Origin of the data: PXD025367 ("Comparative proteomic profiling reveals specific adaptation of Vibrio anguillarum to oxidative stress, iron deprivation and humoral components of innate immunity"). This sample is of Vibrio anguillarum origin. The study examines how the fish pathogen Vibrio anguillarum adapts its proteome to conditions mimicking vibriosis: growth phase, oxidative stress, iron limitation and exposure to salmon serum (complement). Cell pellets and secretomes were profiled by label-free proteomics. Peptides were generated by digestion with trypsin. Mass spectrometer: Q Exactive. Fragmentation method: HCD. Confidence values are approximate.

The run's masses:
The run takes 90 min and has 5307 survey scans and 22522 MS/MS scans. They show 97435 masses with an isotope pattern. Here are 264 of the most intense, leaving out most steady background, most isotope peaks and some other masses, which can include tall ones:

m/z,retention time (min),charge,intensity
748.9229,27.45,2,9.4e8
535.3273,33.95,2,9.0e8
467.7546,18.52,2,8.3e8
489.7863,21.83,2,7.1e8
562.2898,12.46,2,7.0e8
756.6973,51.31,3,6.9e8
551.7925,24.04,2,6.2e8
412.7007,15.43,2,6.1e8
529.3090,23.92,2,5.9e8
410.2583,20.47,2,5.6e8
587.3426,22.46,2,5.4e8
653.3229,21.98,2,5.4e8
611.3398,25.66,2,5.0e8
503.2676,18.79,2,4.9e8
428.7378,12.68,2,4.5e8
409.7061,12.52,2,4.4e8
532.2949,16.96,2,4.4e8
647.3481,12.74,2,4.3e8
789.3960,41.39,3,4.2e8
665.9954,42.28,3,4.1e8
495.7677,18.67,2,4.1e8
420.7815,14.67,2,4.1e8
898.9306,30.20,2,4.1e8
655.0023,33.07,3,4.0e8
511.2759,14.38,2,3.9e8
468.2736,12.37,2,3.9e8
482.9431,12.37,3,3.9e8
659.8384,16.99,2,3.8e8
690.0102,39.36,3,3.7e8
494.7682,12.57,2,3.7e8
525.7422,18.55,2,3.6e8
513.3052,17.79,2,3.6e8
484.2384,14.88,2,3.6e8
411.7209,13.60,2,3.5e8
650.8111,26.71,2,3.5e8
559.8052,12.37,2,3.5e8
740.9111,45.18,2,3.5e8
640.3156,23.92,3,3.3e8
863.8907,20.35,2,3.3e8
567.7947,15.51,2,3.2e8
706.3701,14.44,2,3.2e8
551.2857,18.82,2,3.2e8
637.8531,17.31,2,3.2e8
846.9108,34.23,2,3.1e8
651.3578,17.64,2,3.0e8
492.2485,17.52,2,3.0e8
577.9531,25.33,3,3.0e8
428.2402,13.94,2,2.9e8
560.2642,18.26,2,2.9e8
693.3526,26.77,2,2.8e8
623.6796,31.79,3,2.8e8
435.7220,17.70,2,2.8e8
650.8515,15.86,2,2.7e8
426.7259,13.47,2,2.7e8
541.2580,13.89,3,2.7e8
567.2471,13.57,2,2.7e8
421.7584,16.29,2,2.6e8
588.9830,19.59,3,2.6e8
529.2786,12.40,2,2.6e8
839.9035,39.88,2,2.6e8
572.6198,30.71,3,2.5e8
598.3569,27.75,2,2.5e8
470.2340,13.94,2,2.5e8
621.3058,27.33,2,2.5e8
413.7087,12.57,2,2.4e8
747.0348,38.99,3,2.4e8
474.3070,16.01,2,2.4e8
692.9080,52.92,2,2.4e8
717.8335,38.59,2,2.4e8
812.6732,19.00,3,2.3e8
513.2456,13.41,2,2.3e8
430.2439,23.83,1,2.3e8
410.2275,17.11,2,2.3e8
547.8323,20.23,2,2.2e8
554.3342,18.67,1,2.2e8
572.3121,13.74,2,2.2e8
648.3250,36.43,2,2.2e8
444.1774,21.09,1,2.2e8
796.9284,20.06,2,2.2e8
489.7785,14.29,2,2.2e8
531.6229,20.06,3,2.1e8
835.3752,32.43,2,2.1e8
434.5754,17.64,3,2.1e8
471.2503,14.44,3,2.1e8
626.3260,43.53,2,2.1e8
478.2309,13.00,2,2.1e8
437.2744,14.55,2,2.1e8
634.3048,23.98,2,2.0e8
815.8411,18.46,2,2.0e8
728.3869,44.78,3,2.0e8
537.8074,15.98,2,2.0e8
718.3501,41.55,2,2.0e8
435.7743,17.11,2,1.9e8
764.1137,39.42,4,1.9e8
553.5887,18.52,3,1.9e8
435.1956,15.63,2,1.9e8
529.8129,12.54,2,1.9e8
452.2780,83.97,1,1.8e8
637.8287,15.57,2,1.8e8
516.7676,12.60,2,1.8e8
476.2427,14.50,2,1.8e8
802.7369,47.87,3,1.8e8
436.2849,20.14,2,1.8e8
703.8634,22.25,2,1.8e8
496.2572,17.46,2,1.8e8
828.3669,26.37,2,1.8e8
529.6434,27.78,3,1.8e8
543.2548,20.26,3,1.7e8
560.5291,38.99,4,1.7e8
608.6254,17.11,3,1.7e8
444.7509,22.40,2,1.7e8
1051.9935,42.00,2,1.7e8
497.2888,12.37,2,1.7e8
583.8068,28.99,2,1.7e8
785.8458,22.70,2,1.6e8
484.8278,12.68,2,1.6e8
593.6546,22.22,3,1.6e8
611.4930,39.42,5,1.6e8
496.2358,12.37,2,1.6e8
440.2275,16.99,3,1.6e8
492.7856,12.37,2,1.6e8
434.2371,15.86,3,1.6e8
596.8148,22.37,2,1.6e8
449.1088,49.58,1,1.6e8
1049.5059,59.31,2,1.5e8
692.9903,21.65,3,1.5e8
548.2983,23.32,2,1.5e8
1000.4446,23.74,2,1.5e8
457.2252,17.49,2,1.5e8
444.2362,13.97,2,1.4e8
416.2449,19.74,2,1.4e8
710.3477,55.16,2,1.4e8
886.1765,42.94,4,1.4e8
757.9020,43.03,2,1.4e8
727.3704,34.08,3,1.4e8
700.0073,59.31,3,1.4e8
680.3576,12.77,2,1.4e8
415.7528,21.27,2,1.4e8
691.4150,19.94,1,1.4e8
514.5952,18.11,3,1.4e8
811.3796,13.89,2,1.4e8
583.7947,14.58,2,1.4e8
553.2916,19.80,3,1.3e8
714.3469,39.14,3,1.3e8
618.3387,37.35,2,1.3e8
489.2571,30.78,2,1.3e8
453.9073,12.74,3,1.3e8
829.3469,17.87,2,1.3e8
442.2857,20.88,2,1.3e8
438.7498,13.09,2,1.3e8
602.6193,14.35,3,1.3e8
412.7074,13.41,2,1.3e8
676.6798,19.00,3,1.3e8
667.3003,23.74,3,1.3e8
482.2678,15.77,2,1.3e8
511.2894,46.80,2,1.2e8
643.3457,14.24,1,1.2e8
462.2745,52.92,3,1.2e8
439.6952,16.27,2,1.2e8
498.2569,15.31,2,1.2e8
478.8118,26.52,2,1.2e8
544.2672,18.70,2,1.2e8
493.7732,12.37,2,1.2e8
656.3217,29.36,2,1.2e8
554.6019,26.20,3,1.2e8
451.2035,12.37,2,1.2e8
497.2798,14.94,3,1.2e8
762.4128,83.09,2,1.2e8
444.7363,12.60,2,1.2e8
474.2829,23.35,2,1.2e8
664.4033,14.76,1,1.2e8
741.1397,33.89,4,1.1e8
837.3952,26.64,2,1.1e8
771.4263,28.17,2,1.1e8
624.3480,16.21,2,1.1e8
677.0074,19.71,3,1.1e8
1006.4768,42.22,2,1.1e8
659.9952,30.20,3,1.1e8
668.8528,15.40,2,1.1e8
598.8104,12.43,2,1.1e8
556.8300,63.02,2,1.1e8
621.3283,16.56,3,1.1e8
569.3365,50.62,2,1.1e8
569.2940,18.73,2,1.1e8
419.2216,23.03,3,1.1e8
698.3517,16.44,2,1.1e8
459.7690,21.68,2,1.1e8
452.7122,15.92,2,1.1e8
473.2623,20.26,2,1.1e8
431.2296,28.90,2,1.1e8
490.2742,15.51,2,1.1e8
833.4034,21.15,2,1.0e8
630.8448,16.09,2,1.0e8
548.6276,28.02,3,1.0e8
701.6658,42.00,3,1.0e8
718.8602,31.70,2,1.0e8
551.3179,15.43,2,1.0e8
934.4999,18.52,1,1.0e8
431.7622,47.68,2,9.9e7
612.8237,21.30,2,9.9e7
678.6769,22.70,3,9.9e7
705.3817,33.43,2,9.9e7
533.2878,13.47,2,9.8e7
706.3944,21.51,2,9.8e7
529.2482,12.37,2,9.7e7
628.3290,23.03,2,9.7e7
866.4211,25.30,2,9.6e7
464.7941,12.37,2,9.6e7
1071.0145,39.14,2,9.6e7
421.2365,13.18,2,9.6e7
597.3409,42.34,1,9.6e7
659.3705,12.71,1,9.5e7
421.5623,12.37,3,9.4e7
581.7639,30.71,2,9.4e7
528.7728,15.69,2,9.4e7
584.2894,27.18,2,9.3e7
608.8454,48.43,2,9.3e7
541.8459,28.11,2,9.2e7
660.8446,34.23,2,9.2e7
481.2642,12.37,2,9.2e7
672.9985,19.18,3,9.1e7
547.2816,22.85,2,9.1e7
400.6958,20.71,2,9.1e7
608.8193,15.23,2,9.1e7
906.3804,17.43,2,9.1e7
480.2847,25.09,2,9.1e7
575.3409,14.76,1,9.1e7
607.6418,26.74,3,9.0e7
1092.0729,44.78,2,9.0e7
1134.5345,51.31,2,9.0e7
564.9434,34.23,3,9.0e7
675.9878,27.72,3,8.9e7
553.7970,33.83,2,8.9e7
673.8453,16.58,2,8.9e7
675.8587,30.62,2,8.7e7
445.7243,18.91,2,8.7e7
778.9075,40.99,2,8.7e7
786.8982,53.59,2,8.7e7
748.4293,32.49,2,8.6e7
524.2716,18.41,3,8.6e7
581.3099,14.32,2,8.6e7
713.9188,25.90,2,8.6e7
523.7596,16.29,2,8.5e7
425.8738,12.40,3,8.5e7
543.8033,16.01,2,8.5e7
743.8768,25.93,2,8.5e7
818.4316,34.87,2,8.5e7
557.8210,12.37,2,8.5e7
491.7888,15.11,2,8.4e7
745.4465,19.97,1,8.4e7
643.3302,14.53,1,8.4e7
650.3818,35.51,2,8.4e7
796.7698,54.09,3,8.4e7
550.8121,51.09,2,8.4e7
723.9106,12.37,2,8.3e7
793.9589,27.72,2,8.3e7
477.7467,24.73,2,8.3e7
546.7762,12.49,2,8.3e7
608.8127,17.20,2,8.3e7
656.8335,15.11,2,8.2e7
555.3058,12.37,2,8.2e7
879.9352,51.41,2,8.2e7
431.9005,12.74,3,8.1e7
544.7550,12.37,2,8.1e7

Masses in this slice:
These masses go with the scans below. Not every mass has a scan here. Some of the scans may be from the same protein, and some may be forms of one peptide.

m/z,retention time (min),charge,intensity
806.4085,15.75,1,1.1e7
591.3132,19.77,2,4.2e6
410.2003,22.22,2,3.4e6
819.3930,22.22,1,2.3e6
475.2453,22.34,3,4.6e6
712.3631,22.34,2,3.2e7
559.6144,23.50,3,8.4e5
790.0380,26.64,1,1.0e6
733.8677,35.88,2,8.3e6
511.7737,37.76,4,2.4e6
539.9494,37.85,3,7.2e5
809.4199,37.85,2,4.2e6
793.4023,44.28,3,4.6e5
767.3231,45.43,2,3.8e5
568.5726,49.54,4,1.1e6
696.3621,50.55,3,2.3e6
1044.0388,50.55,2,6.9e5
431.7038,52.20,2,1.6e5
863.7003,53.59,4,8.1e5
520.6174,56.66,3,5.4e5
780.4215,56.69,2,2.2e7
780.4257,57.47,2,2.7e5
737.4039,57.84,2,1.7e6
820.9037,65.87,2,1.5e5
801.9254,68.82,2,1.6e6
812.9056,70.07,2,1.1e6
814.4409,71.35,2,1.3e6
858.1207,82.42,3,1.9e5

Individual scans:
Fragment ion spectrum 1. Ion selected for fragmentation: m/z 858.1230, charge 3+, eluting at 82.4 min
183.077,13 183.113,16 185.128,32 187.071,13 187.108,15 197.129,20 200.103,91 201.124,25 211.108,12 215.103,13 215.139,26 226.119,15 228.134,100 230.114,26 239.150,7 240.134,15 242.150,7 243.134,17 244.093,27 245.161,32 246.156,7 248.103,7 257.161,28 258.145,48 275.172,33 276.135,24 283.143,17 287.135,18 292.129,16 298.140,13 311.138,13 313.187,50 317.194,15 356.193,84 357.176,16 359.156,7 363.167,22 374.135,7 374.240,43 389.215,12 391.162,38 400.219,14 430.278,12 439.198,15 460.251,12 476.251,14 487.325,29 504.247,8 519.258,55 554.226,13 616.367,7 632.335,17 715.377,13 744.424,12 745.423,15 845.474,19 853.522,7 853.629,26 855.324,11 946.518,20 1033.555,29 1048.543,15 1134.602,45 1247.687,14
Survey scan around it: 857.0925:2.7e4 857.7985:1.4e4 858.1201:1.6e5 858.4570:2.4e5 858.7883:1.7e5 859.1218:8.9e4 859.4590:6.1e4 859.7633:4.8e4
Candidate sequences:
- ELELNDVLIVTGEVDENLFLAAR, probability 60%
- none of these, probability 40%
From: Large ribosomal subunit protein uL4 (rplD, A0A191W6J6), if the peptide is right
Interpreted peaks:
215.14  a2
243.13  b2
246.16  y2
317.19  y3
430.28  y4
1048.54  y9

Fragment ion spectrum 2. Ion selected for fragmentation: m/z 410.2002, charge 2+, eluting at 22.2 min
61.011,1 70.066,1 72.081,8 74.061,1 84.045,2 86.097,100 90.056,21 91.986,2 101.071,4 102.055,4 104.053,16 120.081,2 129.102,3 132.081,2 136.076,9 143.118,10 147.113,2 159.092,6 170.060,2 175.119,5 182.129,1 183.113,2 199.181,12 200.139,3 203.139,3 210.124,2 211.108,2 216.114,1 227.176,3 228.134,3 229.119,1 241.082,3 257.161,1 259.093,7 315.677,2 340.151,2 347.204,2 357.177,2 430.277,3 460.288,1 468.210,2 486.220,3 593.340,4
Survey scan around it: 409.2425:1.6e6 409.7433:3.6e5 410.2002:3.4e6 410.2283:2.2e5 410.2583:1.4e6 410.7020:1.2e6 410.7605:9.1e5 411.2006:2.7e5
Candidate sequences:
- QVEEMLA, probability 95%
From: Large ribosomal subunit protein uL4 (rplD, A0A191W6J6)
Interpreted peaks:
72.08  immonium V
84.05  immonium E-H2O
86.10  immonium L/I
90.06  y1
101.07  a1
102.06  immonium E
104.05  immonium M
200.14  a2
203.14  y2
210.12  b2-H2O
211.11  b2-NH3
228.13  b2
229.12  int. VE
241.08  int. EE-H2O
259.09  int. EE
340.15  b3-NH3
357.18  b3
468.21  b4-H2O
486.22  b4

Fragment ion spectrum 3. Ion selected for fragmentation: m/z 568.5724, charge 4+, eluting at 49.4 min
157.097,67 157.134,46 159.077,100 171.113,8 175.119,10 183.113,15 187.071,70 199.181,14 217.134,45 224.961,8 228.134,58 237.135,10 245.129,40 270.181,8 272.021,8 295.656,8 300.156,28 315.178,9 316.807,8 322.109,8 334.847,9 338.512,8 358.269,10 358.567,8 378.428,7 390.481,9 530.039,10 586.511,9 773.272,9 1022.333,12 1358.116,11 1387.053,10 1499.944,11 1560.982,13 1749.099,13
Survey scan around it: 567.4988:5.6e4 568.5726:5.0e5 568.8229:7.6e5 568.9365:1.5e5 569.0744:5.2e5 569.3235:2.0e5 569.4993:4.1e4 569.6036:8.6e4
Candidate sequences: no reliable match

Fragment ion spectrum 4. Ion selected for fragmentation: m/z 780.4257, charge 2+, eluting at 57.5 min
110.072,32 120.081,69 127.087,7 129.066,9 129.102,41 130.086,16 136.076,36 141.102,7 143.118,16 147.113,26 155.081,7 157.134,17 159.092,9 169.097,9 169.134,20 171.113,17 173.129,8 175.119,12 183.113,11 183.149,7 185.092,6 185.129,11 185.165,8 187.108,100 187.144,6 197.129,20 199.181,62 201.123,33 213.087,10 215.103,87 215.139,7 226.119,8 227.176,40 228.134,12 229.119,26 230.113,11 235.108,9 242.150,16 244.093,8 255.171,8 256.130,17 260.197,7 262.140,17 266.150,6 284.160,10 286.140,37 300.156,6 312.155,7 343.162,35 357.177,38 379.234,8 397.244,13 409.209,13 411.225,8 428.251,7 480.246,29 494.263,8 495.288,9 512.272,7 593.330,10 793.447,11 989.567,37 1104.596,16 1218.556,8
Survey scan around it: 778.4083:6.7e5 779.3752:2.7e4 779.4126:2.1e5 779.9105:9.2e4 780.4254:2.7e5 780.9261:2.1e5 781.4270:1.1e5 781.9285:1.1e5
Candidate sequences:
- DVAGLDPVSLIAFDK, probability 90%
From: Large ribosomal subunit protein uL4 (rplD, A0A191W6J6)
Interpreted peaks:
120.08  immonium F
129.07  int. AG
129.10  y1-H2O
130.09  y1-NH3
143.12  int. VA-CO
147.11  y1
157.13  int. IA-CO
169.13  int. PV-CO
171.11  int. VA
173.13  int. SL-CO
183.11  int. SL-H2O
185.09  int. DP-CO
185.13  int. IA
187.11  a2
197.13  int. PV
199.18  int. LI-CO
201.12  int. SL
213.09  int. DP
215.10  b2
227.18  int. LI
228.13  int. VAG
229.12  int. LD
242.15  int. AGL
262.14  y2
266.15  int. PVS-H2O
284.16  int. PVS
286.14  b3
312.16  int. DPV
343.16  b4
357.18  int. AGLD
397.24  int. PVSL
409.21  y3
480.25  y4
495.29  y9^2+
593.33  y5
793.45  y7
989.57  y9
1104.60  y10

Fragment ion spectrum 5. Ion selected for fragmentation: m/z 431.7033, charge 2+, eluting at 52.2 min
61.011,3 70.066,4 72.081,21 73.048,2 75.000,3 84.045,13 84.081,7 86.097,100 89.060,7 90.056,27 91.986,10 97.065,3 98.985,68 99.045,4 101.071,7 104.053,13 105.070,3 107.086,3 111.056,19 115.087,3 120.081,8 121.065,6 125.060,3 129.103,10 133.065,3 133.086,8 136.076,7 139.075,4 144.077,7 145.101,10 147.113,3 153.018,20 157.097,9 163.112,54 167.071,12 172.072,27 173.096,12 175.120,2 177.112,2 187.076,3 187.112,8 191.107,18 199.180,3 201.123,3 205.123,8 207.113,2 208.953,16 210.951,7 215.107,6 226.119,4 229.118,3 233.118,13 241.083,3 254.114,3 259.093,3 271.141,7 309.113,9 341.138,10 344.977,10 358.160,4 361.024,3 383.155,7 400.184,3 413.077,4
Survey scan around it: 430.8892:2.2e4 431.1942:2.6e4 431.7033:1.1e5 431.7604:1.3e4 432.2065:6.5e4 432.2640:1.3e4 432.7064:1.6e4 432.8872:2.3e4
Candidate sequences: no reliable match

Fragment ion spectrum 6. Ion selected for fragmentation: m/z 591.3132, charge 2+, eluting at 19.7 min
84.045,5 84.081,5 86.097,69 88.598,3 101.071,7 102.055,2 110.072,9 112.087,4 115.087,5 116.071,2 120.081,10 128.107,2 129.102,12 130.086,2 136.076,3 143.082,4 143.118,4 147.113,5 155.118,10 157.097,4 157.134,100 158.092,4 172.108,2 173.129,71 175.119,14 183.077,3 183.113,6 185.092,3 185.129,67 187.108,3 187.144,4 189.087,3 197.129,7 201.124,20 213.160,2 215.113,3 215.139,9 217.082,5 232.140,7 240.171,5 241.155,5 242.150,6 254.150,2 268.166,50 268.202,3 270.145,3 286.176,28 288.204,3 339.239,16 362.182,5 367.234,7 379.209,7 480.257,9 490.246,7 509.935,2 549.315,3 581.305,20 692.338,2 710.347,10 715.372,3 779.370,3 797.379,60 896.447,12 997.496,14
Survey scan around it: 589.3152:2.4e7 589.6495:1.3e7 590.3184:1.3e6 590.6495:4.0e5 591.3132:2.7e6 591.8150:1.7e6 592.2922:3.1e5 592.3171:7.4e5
Candidate sequences:
- ALTVSETTFGR, probability 99%
From: Large ribosomal subunit protein uL4 (rplD, A0A191W6J6)
Interpreted peaks:
84.05  immonium E-H2O
86.10  immonium L/I
102.06  immonium E
112.09  immonium R-NH3
120.08  immonium F
157.13  a2
158.09  y1-NH3
173.13  int. TV-CO
175.12  y1
183.11  int. TV-H2O
185.13  b2
187.11  int. VS
187.14  int. LT-CO
189.09  int. SE-CO
197.13  int. LT-H2O
201.12  int. TV
215.11  y2-NH3
215.14  int. LT
217.08  int. SE
232.14  y2
268.17  b3-H2O
286.18  b3
362.18  y3-NH3
367.23  b4-H2O
379.21  y3
480.26  y4
490.25  y9-H2O^2+
581.31  y5
692.34  y6-H2O
710.35  y6
779.37  y7-H2O
797.38  y7
896.45  y8
997.50  y9

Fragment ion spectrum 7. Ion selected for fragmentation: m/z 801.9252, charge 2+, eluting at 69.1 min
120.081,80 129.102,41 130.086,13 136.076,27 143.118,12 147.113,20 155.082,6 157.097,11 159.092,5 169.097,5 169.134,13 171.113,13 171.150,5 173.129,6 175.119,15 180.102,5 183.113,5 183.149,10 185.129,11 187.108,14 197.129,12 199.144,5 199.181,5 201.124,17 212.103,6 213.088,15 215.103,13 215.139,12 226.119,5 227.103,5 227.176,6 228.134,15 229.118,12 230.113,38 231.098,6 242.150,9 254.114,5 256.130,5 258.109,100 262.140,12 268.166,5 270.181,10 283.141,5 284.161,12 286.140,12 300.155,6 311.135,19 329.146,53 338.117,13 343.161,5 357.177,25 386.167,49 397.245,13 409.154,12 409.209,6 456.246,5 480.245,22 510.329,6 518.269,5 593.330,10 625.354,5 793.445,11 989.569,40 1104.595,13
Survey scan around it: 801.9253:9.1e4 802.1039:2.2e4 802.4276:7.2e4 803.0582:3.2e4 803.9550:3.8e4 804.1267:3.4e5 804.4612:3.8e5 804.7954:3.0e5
Relative to scan 4, this peptide measures about 43.00 Da heavier. The peaks in common include that scan's y1, y2, y3, y4, y5, y7, y9 and y10. Shifted by that mass: scan 4's b2 to 258.11, b3 to 329.15, b4 to 386.17.
Candidate sequences:
- [Carbamyl]-DVAGLDPVSLIAFDK, probability 85%
- none of these, probability 15%
From: Large ribosomal subunit protein uL4 (rplD, A0A191W6J6)
Interpreted peaks:
120.08  immonium F
129.10  y1-H2O
130.09  y1-NH3
143.12  int. VA-CO
147.11  y1
169.10  int. VS-H2O
169.13  int. PV-CO
171.11  int. VA
173.13  int. SL-CO
183.11  int. SL-H2O
185.13  int. IA
187.11  int. VS
197.13  int. PV
199.18  int. LI-CO
201.12  int. SL
213.09  int. DP
227.18  int. LI
228.13  int. VAG
229.12  int. LD
230.11  a2
242.15  int. AGL
258.11  b2
262.14  y2
284.16  int. PVS
286.14  int. GLD
311.14  b3-H2O
329.15  b3
357.18  int. AGLD
386.17  b4
397.25  int. PVSL
409.21  y3
480.25  y4
510.33  int. PVSLI
593.33  y5
793.45  y7
989.57  y9
1104.60  y10

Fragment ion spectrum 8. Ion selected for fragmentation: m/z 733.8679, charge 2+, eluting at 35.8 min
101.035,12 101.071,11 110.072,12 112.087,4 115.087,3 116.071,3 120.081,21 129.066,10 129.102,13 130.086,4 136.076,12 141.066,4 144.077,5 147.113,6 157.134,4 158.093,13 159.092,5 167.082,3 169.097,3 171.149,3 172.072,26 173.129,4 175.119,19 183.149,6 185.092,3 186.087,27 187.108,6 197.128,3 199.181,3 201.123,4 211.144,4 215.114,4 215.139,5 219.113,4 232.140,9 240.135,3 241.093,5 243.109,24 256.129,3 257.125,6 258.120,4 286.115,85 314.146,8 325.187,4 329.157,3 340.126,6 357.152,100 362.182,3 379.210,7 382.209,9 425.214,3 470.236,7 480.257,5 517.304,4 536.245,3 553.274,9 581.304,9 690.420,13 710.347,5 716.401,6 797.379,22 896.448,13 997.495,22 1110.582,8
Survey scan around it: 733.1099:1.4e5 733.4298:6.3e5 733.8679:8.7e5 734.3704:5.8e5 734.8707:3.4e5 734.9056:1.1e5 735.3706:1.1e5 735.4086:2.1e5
Against scan 6, this peptide measures about 285.11 Da heavier. Shared peaks include scan 6's y2, y3, y4, y5, y6, y7, y8 and y9. Moved by the same mass: scan 6's b2 to 470.24 (b5 here).
Candidate sequences:
- [Carbamyl]-GANALTVSETTFGR, probability 90%
From: Large ribosomal subunit protein uL4 (rplD, A0A191W6J6)
Interpreted peaks:
101.04  b1
112.09  immonium R-NH3
120.08  immonium F
144.08  a2
158.09  y1-NH3
169.10  int. VS-H2O
172.07  b2
173.13  int. TV-CO
175.12  y1
186.09  int. AN
187.11  int. VS
197.13  int. LT-H2O
201.12  int. TV
215.11  y2-NH3
215.14  int. LT
232.14  y2
257.13  int. ANA
258.12  a3
286.12  b3
329.16  a4
340.13  b4-NH3
357.15  b4
362.18  y3-NH3
379.21  y3
470.24  b5
480.26  y4
553.27  b6-H2O
581.30  y5
710.35  y6
797.38  y7
896.45  y8
997.50  y9
1110.58  y10

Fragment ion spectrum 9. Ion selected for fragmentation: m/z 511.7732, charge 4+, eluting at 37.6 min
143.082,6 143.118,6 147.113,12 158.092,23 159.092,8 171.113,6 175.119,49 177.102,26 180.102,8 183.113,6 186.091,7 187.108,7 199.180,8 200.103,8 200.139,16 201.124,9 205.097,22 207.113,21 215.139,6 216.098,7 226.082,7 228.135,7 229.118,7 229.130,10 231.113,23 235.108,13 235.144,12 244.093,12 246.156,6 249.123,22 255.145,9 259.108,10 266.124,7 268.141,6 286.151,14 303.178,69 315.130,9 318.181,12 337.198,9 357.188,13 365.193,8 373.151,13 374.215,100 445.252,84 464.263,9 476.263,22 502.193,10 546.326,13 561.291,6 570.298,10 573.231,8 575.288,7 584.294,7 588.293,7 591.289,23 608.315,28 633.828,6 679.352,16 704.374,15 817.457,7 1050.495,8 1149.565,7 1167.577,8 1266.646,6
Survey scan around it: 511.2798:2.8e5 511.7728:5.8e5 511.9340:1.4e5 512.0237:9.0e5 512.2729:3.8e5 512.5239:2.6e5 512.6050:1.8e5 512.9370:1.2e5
Candidate sequences:
- EFNEALVHQVVVAYAAGAR, probability 99%
From: Large ribosomal subunit protein uL4 (rplD, A0A191W6J6)
Interpreted peaks:
143.08  int. AA
143.12  int. VA-CO
158.09  y1-NH3
171.11  int. VA
175.12  y1
200.10  int. AAG
200.14  int. QV-CO
207.11  int. AY-CO
216.10  int. NE-CO
226.08  int. NE-H2O
228.14  int. QV
229.13  y2-NH3
235.11  int. AY
244.09  int. NE
246.16  y2
249.12  a2
259.11  b2-H2O
266.12  int. HQ
286.15  y3-NH3
303.18  y3
315.13  int. NEA
357.19  y4-NH3
365.19  int. VHQ
373.15  b3-H2O
374.22  y4
445.25  y5
464.26  int. VHQV
502.19  b4-H2O
573.23  b5-H2O
575.29  b10-H2O^2+
584.29  b10^2+
591.29  y6-NH3
608.32  y6
633.83  b11^2+
679.35  y7
1050.50  b9-H2O
1149.57  b10-H2O
1167.58  b10
1266.65  b11

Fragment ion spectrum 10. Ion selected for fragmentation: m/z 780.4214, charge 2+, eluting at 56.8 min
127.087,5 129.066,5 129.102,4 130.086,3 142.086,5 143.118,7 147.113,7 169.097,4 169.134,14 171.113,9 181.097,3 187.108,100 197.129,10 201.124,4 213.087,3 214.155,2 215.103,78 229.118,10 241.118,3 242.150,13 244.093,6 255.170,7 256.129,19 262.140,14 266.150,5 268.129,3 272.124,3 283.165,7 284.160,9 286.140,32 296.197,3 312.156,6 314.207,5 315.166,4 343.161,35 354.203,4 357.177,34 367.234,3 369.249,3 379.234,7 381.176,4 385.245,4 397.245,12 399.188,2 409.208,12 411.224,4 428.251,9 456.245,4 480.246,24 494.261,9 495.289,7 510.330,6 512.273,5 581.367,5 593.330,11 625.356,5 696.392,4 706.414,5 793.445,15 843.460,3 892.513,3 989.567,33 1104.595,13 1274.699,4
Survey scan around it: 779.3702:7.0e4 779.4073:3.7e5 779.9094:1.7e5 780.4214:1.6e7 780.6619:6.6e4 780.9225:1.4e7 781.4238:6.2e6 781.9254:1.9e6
The same precursor as scan 4. Recurring here: that scan's y2, y3, y4, y5, y7, y9, y9^2+ and y10.
Candidate sequences:
- DVAGLDPVSLIAFDK, probability 99%
From: Large ribosomal subunit protein uL4 (rplD, A0A191W6J6)
Interpreted peaks:
129.07  int. AG
129.10  y1-H2O
130.09  y1-NH3
143.12  int. VA-CO
147.11  y1
169.13  int. PV-CO
171.11  int. VA
187.11  a2
197.13  int. PV
201.12  int. SL
213.09  int. DP
215.10  b2
229.12  int. LD
242.15  int. AGL
262.14  y2
266.15  int. PVS-H2O
268.13  b3-H2O
284.16  int. PVS
286.14  b3
296.20  int. SLI-H2O
312.16  int. DPV
314.21  int. SLI
315.17  a4
343.16  b4
357.18  int. AGLD
385.25  int. SLIA
397.25  int. PVSL
399.19  int. DPVS
409.21  y3
428.25  a5
456.25  b5
480.25  y4
495.29  y9^2+
510.33  int. PVSLI
581.37  int. PVSLIA
593.33  y5
706.41  y6
793.45  y7
892.51  y8
989.57  y9
1104.60  y10
1274.70  y12

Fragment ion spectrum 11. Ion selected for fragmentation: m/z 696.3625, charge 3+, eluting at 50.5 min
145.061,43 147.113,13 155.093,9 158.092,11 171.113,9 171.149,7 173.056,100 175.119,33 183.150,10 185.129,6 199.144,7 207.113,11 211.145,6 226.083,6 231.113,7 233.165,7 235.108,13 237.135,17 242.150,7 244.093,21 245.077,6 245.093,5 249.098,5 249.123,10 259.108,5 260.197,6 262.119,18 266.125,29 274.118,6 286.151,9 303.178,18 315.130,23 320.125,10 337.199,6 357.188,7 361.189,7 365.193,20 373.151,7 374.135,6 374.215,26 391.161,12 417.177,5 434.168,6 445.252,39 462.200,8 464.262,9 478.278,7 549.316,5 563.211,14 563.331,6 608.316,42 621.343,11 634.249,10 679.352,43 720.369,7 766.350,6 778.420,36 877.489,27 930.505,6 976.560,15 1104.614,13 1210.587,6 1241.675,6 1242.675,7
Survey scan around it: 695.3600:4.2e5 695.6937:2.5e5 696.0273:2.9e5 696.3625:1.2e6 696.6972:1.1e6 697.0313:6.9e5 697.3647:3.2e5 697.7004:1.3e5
Compared with scan 9, the neutral mass is about 43.00 Da heavier. The peaks in common include scan 9's y1, y3, y4, y5, y6 and y7. Moved by the same mass: scan 9's b10 to 1210.59.
Candidate sequences:
- [Carbamyl]-EFNEALVHQVVVAYAAGAR, probability 90%
From: Large ribosomal subunit protein uL4 (rplD, A0A191W6J6)
Interpreted peaks:
145.06  a1
158.09  y1-NH3
171.11  int. VA
171.15  int. VV-CO
173.06  b1
175.12  y1
185.13  int. AL
199.14  int. VV
207.11  int. AY-CO
226.08  int. NE-H2O
235.11  int. AY
237.14  int. VH
244.09  int. NE
262.12  int. FN
266.13  int. HQ
286.15  y3-NH3
303.18  y3
315.13  int. NEA
320.13  b2
357.19  y4-NH3
365.19  int. VHQ
373.15  int. FNE-H2O
374.22  y4
391.16  int. FNE
434.17  b3
445.25  y5
462.20  int. FNEA
464.26  int. VHQV
478.28  int. LVHQ
563.21  b4
608.32  y6
621.34  y12^2+
634.25  b5
679.35  y7
778.42  y8
877.49  y9
976.56  y10
1104.61  y11
1210.59  b10
1241.68  y12
1242.68  y12 M+1

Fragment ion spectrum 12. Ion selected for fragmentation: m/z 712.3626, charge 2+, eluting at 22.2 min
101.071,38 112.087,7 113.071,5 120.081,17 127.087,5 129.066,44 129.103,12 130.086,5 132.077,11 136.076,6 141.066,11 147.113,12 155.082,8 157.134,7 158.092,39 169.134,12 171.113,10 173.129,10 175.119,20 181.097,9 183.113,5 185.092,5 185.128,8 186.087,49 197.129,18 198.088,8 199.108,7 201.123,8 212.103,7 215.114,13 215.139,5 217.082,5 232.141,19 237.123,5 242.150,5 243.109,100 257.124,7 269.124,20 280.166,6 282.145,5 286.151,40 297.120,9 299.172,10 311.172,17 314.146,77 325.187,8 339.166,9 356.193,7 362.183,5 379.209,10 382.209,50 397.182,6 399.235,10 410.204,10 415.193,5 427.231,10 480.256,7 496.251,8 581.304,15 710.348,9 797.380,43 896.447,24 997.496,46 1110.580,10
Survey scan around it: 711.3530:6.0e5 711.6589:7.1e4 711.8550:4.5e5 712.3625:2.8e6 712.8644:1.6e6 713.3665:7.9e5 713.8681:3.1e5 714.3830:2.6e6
Against scan 8, this peptide measures about 43.01 Da lighter. Shared peaks include that scan's y3, y4, y5, y6, y7, y8, y9 and y10. Shifted by that mass: that scan's b2 to 129.07, b3 to 243.11, b4 to 314.15, b5 to 427.23.
Candidate sequences:
- GANALTVSETTFGR, probability 99%
From: Large ribosomal subunit protein uL4 (rplD, A0A191W6J6)
Interpreted peaks:
101.07  a2
112.09  immonium R-NH3
120.08  immonium F
129.07  b2
157.13  int. AL-CO
158.09  y1-NH3
173.13  int. TV-CO
175.12  y1
183.11  int. TV-H2O
185.13  int. AL
186.09  int. AN
197.13  int. LT-H2O
201.12  int. TV
215.11  a3
215.14  int. LT
217.08  int. SE
232.14  y2
243.11  b3
257.12  int. ANA
286.15  a4
297.12  b4-NH3
299.17  int. NAL
314.15  b4
362.18  y3-NH3
379.21  y3
399.24  a5
410.20  b5-NH3
427.23  b5
480.26  y4
581.30  y5
710.35  y6
797.38  y7
896.45  y8
997.50  y9
1110.58  y10

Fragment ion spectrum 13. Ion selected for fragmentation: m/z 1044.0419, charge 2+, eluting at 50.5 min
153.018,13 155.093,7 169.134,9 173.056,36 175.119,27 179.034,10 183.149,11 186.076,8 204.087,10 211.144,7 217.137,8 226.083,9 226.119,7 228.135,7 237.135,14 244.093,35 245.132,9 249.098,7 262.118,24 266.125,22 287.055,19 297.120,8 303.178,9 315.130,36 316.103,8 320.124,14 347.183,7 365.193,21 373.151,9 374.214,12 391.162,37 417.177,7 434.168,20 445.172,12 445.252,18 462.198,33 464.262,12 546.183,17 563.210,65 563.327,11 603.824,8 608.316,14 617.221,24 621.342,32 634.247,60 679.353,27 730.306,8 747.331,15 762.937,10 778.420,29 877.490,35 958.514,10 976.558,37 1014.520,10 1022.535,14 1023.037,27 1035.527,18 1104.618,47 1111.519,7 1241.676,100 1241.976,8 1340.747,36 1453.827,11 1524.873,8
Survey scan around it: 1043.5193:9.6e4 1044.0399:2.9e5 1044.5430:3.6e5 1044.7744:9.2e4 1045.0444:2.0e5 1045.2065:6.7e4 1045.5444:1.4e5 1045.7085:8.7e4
Same neutral mass as scan 11, at another charge and at about the same time. The peaks in common include that scan's y6, y7, y8, y9, y10, y11, y12 and y12^2+.
Candidate sequences:
- [Carbamyl]-EFNEALVHQVVVAYAAGAR, probability 90%
From: Large ribosomal subunit protein uL4 (rplD, A0A191W6J6)
Interpreted peaks:
173.06  b1
175.12  y1
226.08  int. NE-H2O
228.14  int. QV
237.14  int. VH
244.09  int. NE
262.12  int. FN
266.13  int. HQ
297.12  int. NEA-H2O
303.18  y3
315.13  int. NEA
320.12  b2
365.19  int. VHQ
373.15  int. FNE-H2O
374.21  y4
391.16  int. FNE
434.17  b3
445.25  y5
462.20  int. FNEA
464.26  int. VHQV
546.18  b4-NH3
563.21  b4
608.32  y6
617.22  b5-NH3
621.34  y12^2+
634.25  b5
679.35  y7
730.31  b6-NH3
747.33  b6
762.94  y15^2+
778.42  y8
877.49  y9
976.56  y10
1035.53  prec-NH3^2+
1104.62  y11
1111.52  b9
1241.68  y12
1340.75  y13
1453.83  y14
1524.87  y15

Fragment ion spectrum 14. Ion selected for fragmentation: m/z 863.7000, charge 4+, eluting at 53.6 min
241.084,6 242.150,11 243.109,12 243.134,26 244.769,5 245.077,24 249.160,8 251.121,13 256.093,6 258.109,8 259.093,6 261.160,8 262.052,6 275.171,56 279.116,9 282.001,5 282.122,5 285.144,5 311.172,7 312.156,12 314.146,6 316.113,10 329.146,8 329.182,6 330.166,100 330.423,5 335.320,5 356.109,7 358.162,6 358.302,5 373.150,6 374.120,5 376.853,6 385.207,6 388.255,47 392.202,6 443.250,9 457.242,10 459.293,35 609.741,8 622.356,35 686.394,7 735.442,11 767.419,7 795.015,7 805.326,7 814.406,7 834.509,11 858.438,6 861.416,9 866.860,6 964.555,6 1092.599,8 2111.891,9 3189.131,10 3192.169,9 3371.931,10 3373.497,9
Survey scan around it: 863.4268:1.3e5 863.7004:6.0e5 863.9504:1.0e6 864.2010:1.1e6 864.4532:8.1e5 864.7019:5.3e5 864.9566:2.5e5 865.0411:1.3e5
Candidate sequences:
- SELLEDEAKQEALAMFLAQNKEEVLYALGAK, probability 90%
From: Multidrug DMT transporter permease (DYL72_04285, A0A191W5Y6)
Interpreted peaks:
241.08  int. EE-H2O
242.15  int. ALG
243.11  int. QN
243.13  int. EL
245.08  int. ED
251.12  int. MF-CO
258.11  int. QE
259.09  int. EE
261.16  int. FL
275.17  y3
279.12  int. MF
311.17  int. EAK-H2O
312.16  b3-H2O
314.15  int. AQN
316.11  int. DEA
329.15  int. QEA
329.18  int. EAK
330.17  b3
356.11  int. EDE-H2O
358.16  int. LED
374.12  int. EDE
385.21  int. EALA
388.26  y4
392.20  int. MFL
443.25  b4
457.24  int. EAKQ
459.29  y5
622.36  y6
735.44  y7
767.42  y14^2+
834.51  y8
1092.60  y10

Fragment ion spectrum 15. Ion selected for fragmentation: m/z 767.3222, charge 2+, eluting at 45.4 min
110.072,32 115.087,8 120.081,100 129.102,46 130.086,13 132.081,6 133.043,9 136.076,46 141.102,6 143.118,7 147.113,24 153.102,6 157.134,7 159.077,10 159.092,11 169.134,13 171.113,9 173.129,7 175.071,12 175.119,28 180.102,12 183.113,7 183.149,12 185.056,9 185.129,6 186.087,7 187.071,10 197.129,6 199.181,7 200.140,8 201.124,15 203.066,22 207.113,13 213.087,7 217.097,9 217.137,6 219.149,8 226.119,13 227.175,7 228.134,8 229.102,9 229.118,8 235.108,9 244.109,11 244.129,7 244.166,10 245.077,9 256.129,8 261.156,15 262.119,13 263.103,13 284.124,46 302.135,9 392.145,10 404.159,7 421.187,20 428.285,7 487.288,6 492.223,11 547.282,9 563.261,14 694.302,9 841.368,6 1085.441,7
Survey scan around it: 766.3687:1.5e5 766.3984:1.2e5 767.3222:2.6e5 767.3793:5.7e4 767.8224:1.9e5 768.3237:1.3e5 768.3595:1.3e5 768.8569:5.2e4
Candidate sequences:
- DSVFDEFMAAC[Carbamidomethyl]NK, probability 99%
From: DUF1778 domain-containing protein (ERJ77_15455, A0AAW4BE14)
Interpreted peaks:
120.08  immonium F
129.10  y1-H2O
130.09  y1-NH3
133.04  immonium C(cam)
147.11  y1
175.07  a2
185.06  b2-H2O
203.07  b2
244.13  y2-NH3
261.16  y2
284.12  b3-H2O
302.14  b3
392.15  int. FDE
404.16  y3-NH3
421.19  y3
492.22  y4
563.26  y5
694.30  y6
841.37  y7
1085.44  y9

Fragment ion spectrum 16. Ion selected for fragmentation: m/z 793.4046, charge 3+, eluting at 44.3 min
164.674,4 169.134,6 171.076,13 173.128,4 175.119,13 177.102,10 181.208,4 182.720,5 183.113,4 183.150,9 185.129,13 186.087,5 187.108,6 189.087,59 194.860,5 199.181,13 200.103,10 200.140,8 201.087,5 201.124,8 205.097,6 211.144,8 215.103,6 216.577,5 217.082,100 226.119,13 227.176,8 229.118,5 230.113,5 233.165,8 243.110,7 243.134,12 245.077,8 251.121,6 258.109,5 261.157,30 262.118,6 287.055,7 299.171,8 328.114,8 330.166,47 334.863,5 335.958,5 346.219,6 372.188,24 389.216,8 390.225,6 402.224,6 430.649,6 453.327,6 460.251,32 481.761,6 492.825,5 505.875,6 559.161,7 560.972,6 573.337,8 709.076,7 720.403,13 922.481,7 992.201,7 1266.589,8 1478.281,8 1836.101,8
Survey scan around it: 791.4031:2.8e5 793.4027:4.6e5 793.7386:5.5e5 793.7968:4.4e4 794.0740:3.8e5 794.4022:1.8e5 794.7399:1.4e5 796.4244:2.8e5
Candidate sequences:
- SELLEDEAKQEALAMFLAQNK, probability 90%
From: Multidrug DMT transporter permease (DYL72_04285, A0A191W5Y6)
Interpreted peaks:
185.13  int. AL
189.09  a2
199.18  int. LL-CO
200.10  int. AQ
200.14  int. AK
201.09  int. EA
217.08  b2
227.18  int. LL
230.11  int. QE-CO
243.11  int. QN
243.13  int. EL
245.08  int. ED
258.11  int. QE
261.16  y2
330.17  b3
372.19  y3-NH3
389.22  y3
460.25  y4
573.34  y5
720.40  y6
922.48  y8

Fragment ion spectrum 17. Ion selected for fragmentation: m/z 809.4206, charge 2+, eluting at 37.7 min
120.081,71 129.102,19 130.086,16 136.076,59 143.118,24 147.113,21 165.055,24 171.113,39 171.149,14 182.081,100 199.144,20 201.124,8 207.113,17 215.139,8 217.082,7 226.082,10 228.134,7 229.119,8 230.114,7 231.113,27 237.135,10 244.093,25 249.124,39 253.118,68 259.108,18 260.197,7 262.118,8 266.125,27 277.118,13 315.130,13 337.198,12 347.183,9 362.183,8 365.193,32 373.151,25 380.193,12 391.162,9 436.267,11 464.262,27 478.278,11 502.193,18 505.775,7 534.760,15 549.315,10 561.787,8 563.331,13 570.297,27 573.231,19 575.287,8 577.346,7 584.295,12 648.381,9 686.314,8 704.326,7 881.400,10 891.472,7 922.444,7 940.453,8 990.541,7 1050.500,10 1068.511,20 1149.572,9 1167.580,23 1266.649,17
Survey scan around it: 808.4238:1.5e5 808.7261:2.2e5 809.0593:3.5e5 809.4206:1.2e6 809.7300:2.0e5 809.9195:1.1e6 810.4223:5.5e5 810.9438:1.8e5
Relative to scan 9, the neutral mass is about 426.24 Da lighter. Recurring here: that scan's b10, b10^2+ and b11. Moved by the same mass: scan 9's y6 to 182.08 (y1 here), y7 to 253.12 (y2 here).
Candidate sequences:
- EFNEALVHQVVVAY, probability 99%
From: Large ribosomal subunit protein uL4 (rplD, A0A191W6J6)
Interpreted peaks:
120.08  immonium F
136.08  immonium Y
143.12  int. VA-CO
171.11  int. VA
171.15  int. VV-CO
182.08  y1
199.14  int. VV
226.08  int. NE-H2O
228.13  int. QV
237.14  int. VH
244.09  int. NE
249.12  a2
253.12  y2
259.11  b2-H2O
262.12  int. FN
266.13  int. HQ
277.12  b2
315.13  int. NEA
365.19  int. VHQ
373.15  b3-H2O
391.16  b3
464.26  int. VHQV
478.28  int. LVHQ
502.19  b4-H2O
534.76  b9^2+
573.23  b5-H2O
575.29  b10-H2O^2+
584.30  b10^2+
686.31  b6-H2O
704.33  b6
922.44  b8-H2O
940.45  b8
1050.50  b9-H2O
1068.51  b9
1149.57  b10-H2O
1167.58  b10
1266.65  b11

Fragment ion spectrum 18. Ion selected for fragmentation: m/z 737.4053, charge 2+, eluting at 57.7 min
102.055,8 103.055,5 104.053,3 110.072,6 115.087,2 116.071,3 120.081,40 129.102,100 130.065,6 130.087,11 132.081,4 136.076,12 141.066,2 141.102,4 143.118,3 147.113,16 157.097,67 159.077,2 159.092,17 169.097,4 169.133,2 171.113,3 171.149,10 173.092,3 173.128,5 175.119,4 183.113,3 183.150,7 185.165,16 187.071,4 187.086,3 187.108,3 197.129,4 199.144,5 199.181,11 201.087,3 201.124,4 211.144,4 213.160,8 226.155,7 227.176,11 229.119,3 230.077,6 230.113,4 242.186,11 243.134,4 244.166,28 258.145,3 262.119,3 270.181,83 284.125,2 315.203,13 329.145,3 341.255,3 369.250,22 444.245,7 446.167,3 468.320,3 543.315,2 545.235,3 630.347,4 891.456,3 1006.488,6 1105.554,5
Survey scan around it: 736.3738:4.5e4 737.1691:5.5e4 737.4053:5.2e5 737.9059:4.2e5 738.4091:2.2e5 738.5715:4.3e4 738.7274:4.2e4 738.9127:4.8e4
Candidate sequences:
- [Carbamyl]-LIVVDNFSVEAPK, probability 90%
From: Large ribosomal subunit protein uL4 (rplD, A0A191W6J6)
Interpreted peaks:
102.06  immonium E
120.08  immonium F
129.10  a1
130.09  y1-NH3
141.10  int. AP-CO
147.11  y1
157.10  b1
169.10  int. AP
171.15  int. VV-CO
173.09  int. EA-CO
185.17  int. IV-CO
187.11  int. SV
199.14  int. VV
201.09  int. EA
201.12  int. VE-CO
213.16  int. IV
226.16  y2-H2O
229.12  int. VE
230.08  int. DN
242.19  a2
244.17  y2
262.12  int. NF
270.18  b2
315.20  y3
329.15  int. VDN
341.26  a3
369.25  b3
444.25  y4
468.32  b4
543.32  y5
630.35  y6
891.46  y8
1006.49  y9
1105.55  y10

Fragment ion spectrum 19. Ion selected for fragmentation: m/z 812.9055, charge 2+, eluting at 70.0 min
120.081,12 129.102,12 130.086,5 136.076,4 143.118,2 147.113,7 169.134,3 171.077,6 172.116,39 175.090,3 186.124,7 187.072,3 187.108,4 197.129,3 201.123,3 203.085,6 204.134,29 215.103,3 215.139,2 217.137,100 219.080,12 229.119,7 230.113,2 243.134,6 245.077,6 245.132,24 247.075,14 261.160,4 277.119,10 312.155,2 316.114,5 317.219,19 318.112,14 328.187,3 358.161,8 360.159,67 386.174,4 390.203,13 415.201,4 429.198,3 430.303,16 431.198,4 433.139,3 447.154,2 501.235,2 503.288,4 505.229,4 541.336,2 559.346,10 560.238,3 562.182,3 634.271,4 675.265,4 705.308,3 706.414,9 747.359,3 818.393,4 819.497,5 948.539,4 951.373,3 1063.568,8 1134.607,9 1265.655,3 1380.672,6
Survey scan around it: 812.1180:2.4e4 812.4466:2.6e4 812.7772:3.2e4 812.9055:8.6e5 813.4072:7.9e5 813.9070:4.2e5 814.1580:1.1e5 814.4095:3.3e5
Candidate sequences:
- MLDMADELFELLGK, probability 99%
From: Multidrug DMT transporter permease (DYL72_04285, A0A191W5Y6)
Interpreted peaks:
120.08  immonium F
129.10  y1-H2O
130.09  y1-NH3
147.11  y1
175.09  int. MA-CO
186.12  y2-H2O
187.07  int. AD
187.11  y2-NH3
201.12  int. LD-CO
203.09  int. MA
204.13  y2
215.14  int. EL-CO
217.14  a2
219.08  int. DM-CO
229.12  int. LD
243.13  int. EL
245.08  int. DE
245.13  b2
247.08  int. DM
261.16  int. LF
277.12  int. FE
316.11  int. ADE
317.22  y3
318.11  int. DMA
358.16  int. DEL
360.16  b3
390.20  int. ELF
429.20  int. ADEL
430.30  y4
431.20  int. LDMA
433.14  int. DMAD
447.15  int. MADE
503.29  int. LFEL
505.23  int. DELF
541.34  y5-H2O
559.35  y5
706.41  y6
819.50  y7
948.54  y8
1063.57  y9
1134.61  y10
1265.66  y11
1380.67  y12

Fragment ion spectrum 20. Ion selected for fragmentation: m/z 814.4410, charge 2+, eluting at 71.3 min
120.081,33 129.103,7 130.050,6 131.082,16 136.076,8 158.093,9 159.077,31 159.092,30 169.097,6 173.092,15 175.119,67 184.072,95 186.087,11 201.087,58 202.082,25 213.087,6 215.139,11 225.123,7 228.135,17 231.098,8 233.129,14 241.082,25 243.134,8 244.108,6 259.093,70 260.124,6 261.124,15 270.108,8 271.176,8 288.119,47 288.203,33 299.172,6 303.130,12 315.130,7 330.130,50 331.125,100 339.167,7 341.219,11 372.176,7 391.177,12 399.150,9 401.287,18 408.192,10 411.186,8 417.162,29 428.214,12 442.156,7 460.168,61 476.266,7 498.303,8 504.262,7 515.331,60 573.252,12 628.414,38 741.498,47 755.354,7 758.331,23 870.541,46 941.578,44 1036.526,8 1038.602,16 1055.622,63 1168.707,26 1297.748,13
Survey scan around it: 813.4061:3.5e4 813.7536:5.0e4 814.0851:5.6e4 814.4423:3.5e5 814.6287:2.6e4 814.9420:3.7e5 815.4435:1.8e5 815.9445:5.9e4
Candidate sequences: unknown

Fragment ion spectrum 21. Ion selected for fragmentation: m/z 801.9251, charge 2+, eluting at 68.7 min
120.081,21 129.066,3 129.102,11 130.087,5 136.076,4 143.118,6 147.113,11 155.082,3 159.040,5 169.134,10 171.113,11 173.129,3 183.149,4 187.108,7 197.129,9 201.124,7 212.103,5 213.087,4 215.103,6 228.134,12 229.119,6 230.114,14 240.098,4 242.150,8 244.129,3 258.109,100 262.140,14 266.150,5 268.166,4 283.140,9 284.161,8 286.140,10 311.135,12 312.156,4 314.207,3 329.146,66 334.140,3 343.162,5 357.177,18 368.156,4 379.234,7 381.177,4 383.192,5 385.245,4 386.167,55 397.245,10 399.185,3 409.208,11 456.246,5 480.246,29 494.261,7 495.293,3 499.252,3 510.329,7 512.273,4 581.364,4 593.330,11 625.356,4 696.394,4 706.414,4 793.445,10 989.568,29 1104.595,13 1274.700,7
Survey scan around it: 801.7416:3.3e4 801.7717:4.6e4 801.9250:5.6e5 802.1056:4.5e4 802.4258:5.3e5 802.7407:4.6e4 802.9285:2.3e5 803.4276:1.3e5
The same precursor as scan 7 and at about the same time. Shared peaks include that scan's y1, y2, y3, y4, y5, y7, y9 and y10.
Candidate sequences:
- [Carbamyl]-DVAGLDPVSLIAFDK, probability 90%
From: Large ribosomal subunit protein uL4 (rplD, A0A191W6J6)
Interpreted peaks:
120.08  immonium F
129.07  int. AG
129.10  y1-H2O
130.09  y1-NH3
143.12  int. VA-CO
147.11  y1
159.04  b1
169.13  int. PV-CO
171.11  int. VA
173.13  int. SL-CO
187.11  int. VS
197.13  int. PV
201.12  int. SL
213.09  int. DP
228.13  int. VAG
229.12  int. LD
230.11  a2
240.10  b2-H2O
242.15  int. AGL
244.13  y2-H2O
258.11  b2
262.14  y2
266.15  int. PVS-H2O
284.16  int. PVS
286.14  int. GLD
311.14  b3-H2O
312.16  int. DPV
314.21  int. SLI
329.15  b3
334.14  int. AFD
357.18  int. AGLD
368.16  b4-H2O
383.19  int. GLDP
385.25  int. SLIA
386.17  b4
397.25  int. PVSL
399.19  int. DPVS
409.21  y3
480.25  y4
499.25  b5
510.33  int. PVSLI
581.36  int. PVSLIA
593.33  y5
706.41  y6
793.45  y7
989.57  y9
1104.60  y10
1274.70  y12

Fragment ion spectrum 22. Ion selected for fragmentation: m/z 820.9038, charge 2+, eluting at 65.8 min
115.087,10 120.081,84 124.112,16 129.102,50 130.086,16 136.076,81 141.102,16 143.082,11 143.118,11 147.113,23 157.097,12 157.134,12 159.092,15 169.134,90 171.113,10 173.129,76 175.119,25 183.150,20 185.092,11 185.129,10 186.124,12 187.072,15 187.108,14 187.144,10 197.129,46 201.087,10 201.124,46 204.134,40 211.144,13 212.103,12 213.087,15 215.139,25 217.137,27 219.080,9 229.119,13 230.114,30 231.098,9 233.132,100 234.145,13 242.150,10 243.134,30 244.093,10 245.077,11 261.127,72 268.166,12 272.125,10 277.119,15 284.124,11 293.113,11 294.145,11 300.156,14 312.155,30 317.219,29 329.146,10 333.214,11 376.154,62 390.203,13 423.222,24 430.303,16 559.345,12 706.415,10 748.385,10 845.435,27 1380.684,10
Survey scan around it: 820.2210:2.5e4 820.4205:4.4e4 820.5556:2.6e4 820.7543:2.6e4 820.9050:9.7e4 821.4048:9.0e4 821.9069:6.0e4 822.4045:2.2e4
Against scan 19, the neutral mass is about 16.00 Da heavier. Shared peaks include scan 19's y1, y2, y3, y4, y5, y6 and y12. Shifted by that mass: that scan's b2 to 261.13, b3 to 376.15.
Candidate sequences:
- M[Oxidation]LDMADELFELLGK, probability 99%
From: Multidrug DMT transporter permease (DYL72_04285, A0A191W5Y6)
Interpreted peaks:
120.08  immonium F
129.10  y1-H2O
130.09  y1-NH3
147.11  y1
186.12  y2-H2O
187.11  y2-NH3
197.13  b2-CH4SO
204.13  y2
233.13  a2
261.13  b2
312.16  b3-CH4SO
317.22  y3
376.15  b3
390.20  int. ELF
430.30  y4
559.35  y5
706.42  y6
1380.68  y12

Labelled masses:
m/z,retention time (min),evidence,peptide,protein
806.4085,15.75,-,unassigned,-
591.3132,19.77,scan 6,ALTVSETTFGR,rplD
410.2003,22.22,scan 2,QVEEMLA,rplD
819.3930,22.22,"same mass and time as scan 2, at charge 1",QVEEMLA,rplD
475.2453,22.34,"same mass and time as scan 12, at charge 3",GANALTVSETTFGR,rplD
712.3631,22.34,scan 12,GANALTVSETTFGR,rplD
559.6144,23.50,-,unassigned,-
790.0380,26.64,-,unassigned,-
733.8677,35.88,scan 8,[Carbamyl]-GANALTVSETTFGR,rplD
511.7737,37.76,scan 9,EFNEALVHQVVVAYAAGAR,rplD
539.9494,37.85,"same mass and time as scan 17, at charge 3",EFNEALVHQVVVAY,rplD
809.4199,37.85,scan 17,EFNEALVHQVVVAY,rplD
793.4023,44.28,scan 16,SELLEDEAKQEALAMFLAQNK,Multidrug DMT transporter permease (A0A191W5Y6)
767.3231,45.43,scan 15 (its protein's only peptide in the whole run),DSVFDEFMAAC[Carbamidomethyl]NK,DUF1778 domain-containing protein (A0AAW4BE14) (rests on one peptide)
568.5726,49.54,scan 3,unassigned,-
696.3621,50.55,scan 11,[Carbamyl]-EFNEALVHQVVVAYAAGAR,rplD
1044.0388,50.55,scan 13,[Carbamyl]-EFNEALVHQVVVAYAAGAR,rplD
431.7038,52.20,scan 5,unassigned,-
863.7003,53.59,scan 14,SELLEDEAKQEALAMFLAQNKEEVLYALGAK,Multidrug DMT transporter permease (A0A191W5Y6)
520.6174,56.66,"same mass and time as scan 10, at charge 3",DVAGLDPVSLIAFDK,rplD
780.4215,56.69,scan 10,DVAGLDPVSLIAFDK,rplD
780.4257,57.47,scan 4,DVAGLDPVSLIAFDK,rplD
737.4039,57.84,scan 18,[Carbamyl]-LIVVDNFSVEAPK,rplD
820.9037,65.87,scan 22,M[Oxidation]LDMADELFELLGK,Multidrug DMT transporter permease (A0A191W5Y6)
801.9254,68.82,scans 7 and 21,[Carbamyl]-DVAGLDPVSLIAFDK,rplD
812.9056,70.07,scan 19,MLDMADELFELLGK,Multidrug DMT transporter permease (A0A191W5Y6)
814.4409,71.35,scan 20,unassigned,-
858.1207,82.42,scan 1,ELELNDVLIVTGEVDENLFLAAR (uncertain),"rplD, if the peptide is right"

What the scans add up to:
- Scans 2, 4, 6, 7, 8, 9, 10, 11, 12, 13, 17, 18 and 21: 7 peptides of Large ribosomal subunit protein uL4 (rplD, A0A191W6J6). These scans cover residues 7-39, 117-129, 170-184 and 194-200 of its 200 residues. Scan 1 may belong here too.
- Scans 14, 16, 19 and 22: 3 peptides of Multidrug DMT transporter permease (DYL72_04285, A0A191W5Y6). These scans cover residues 31-75 of its 99 residues.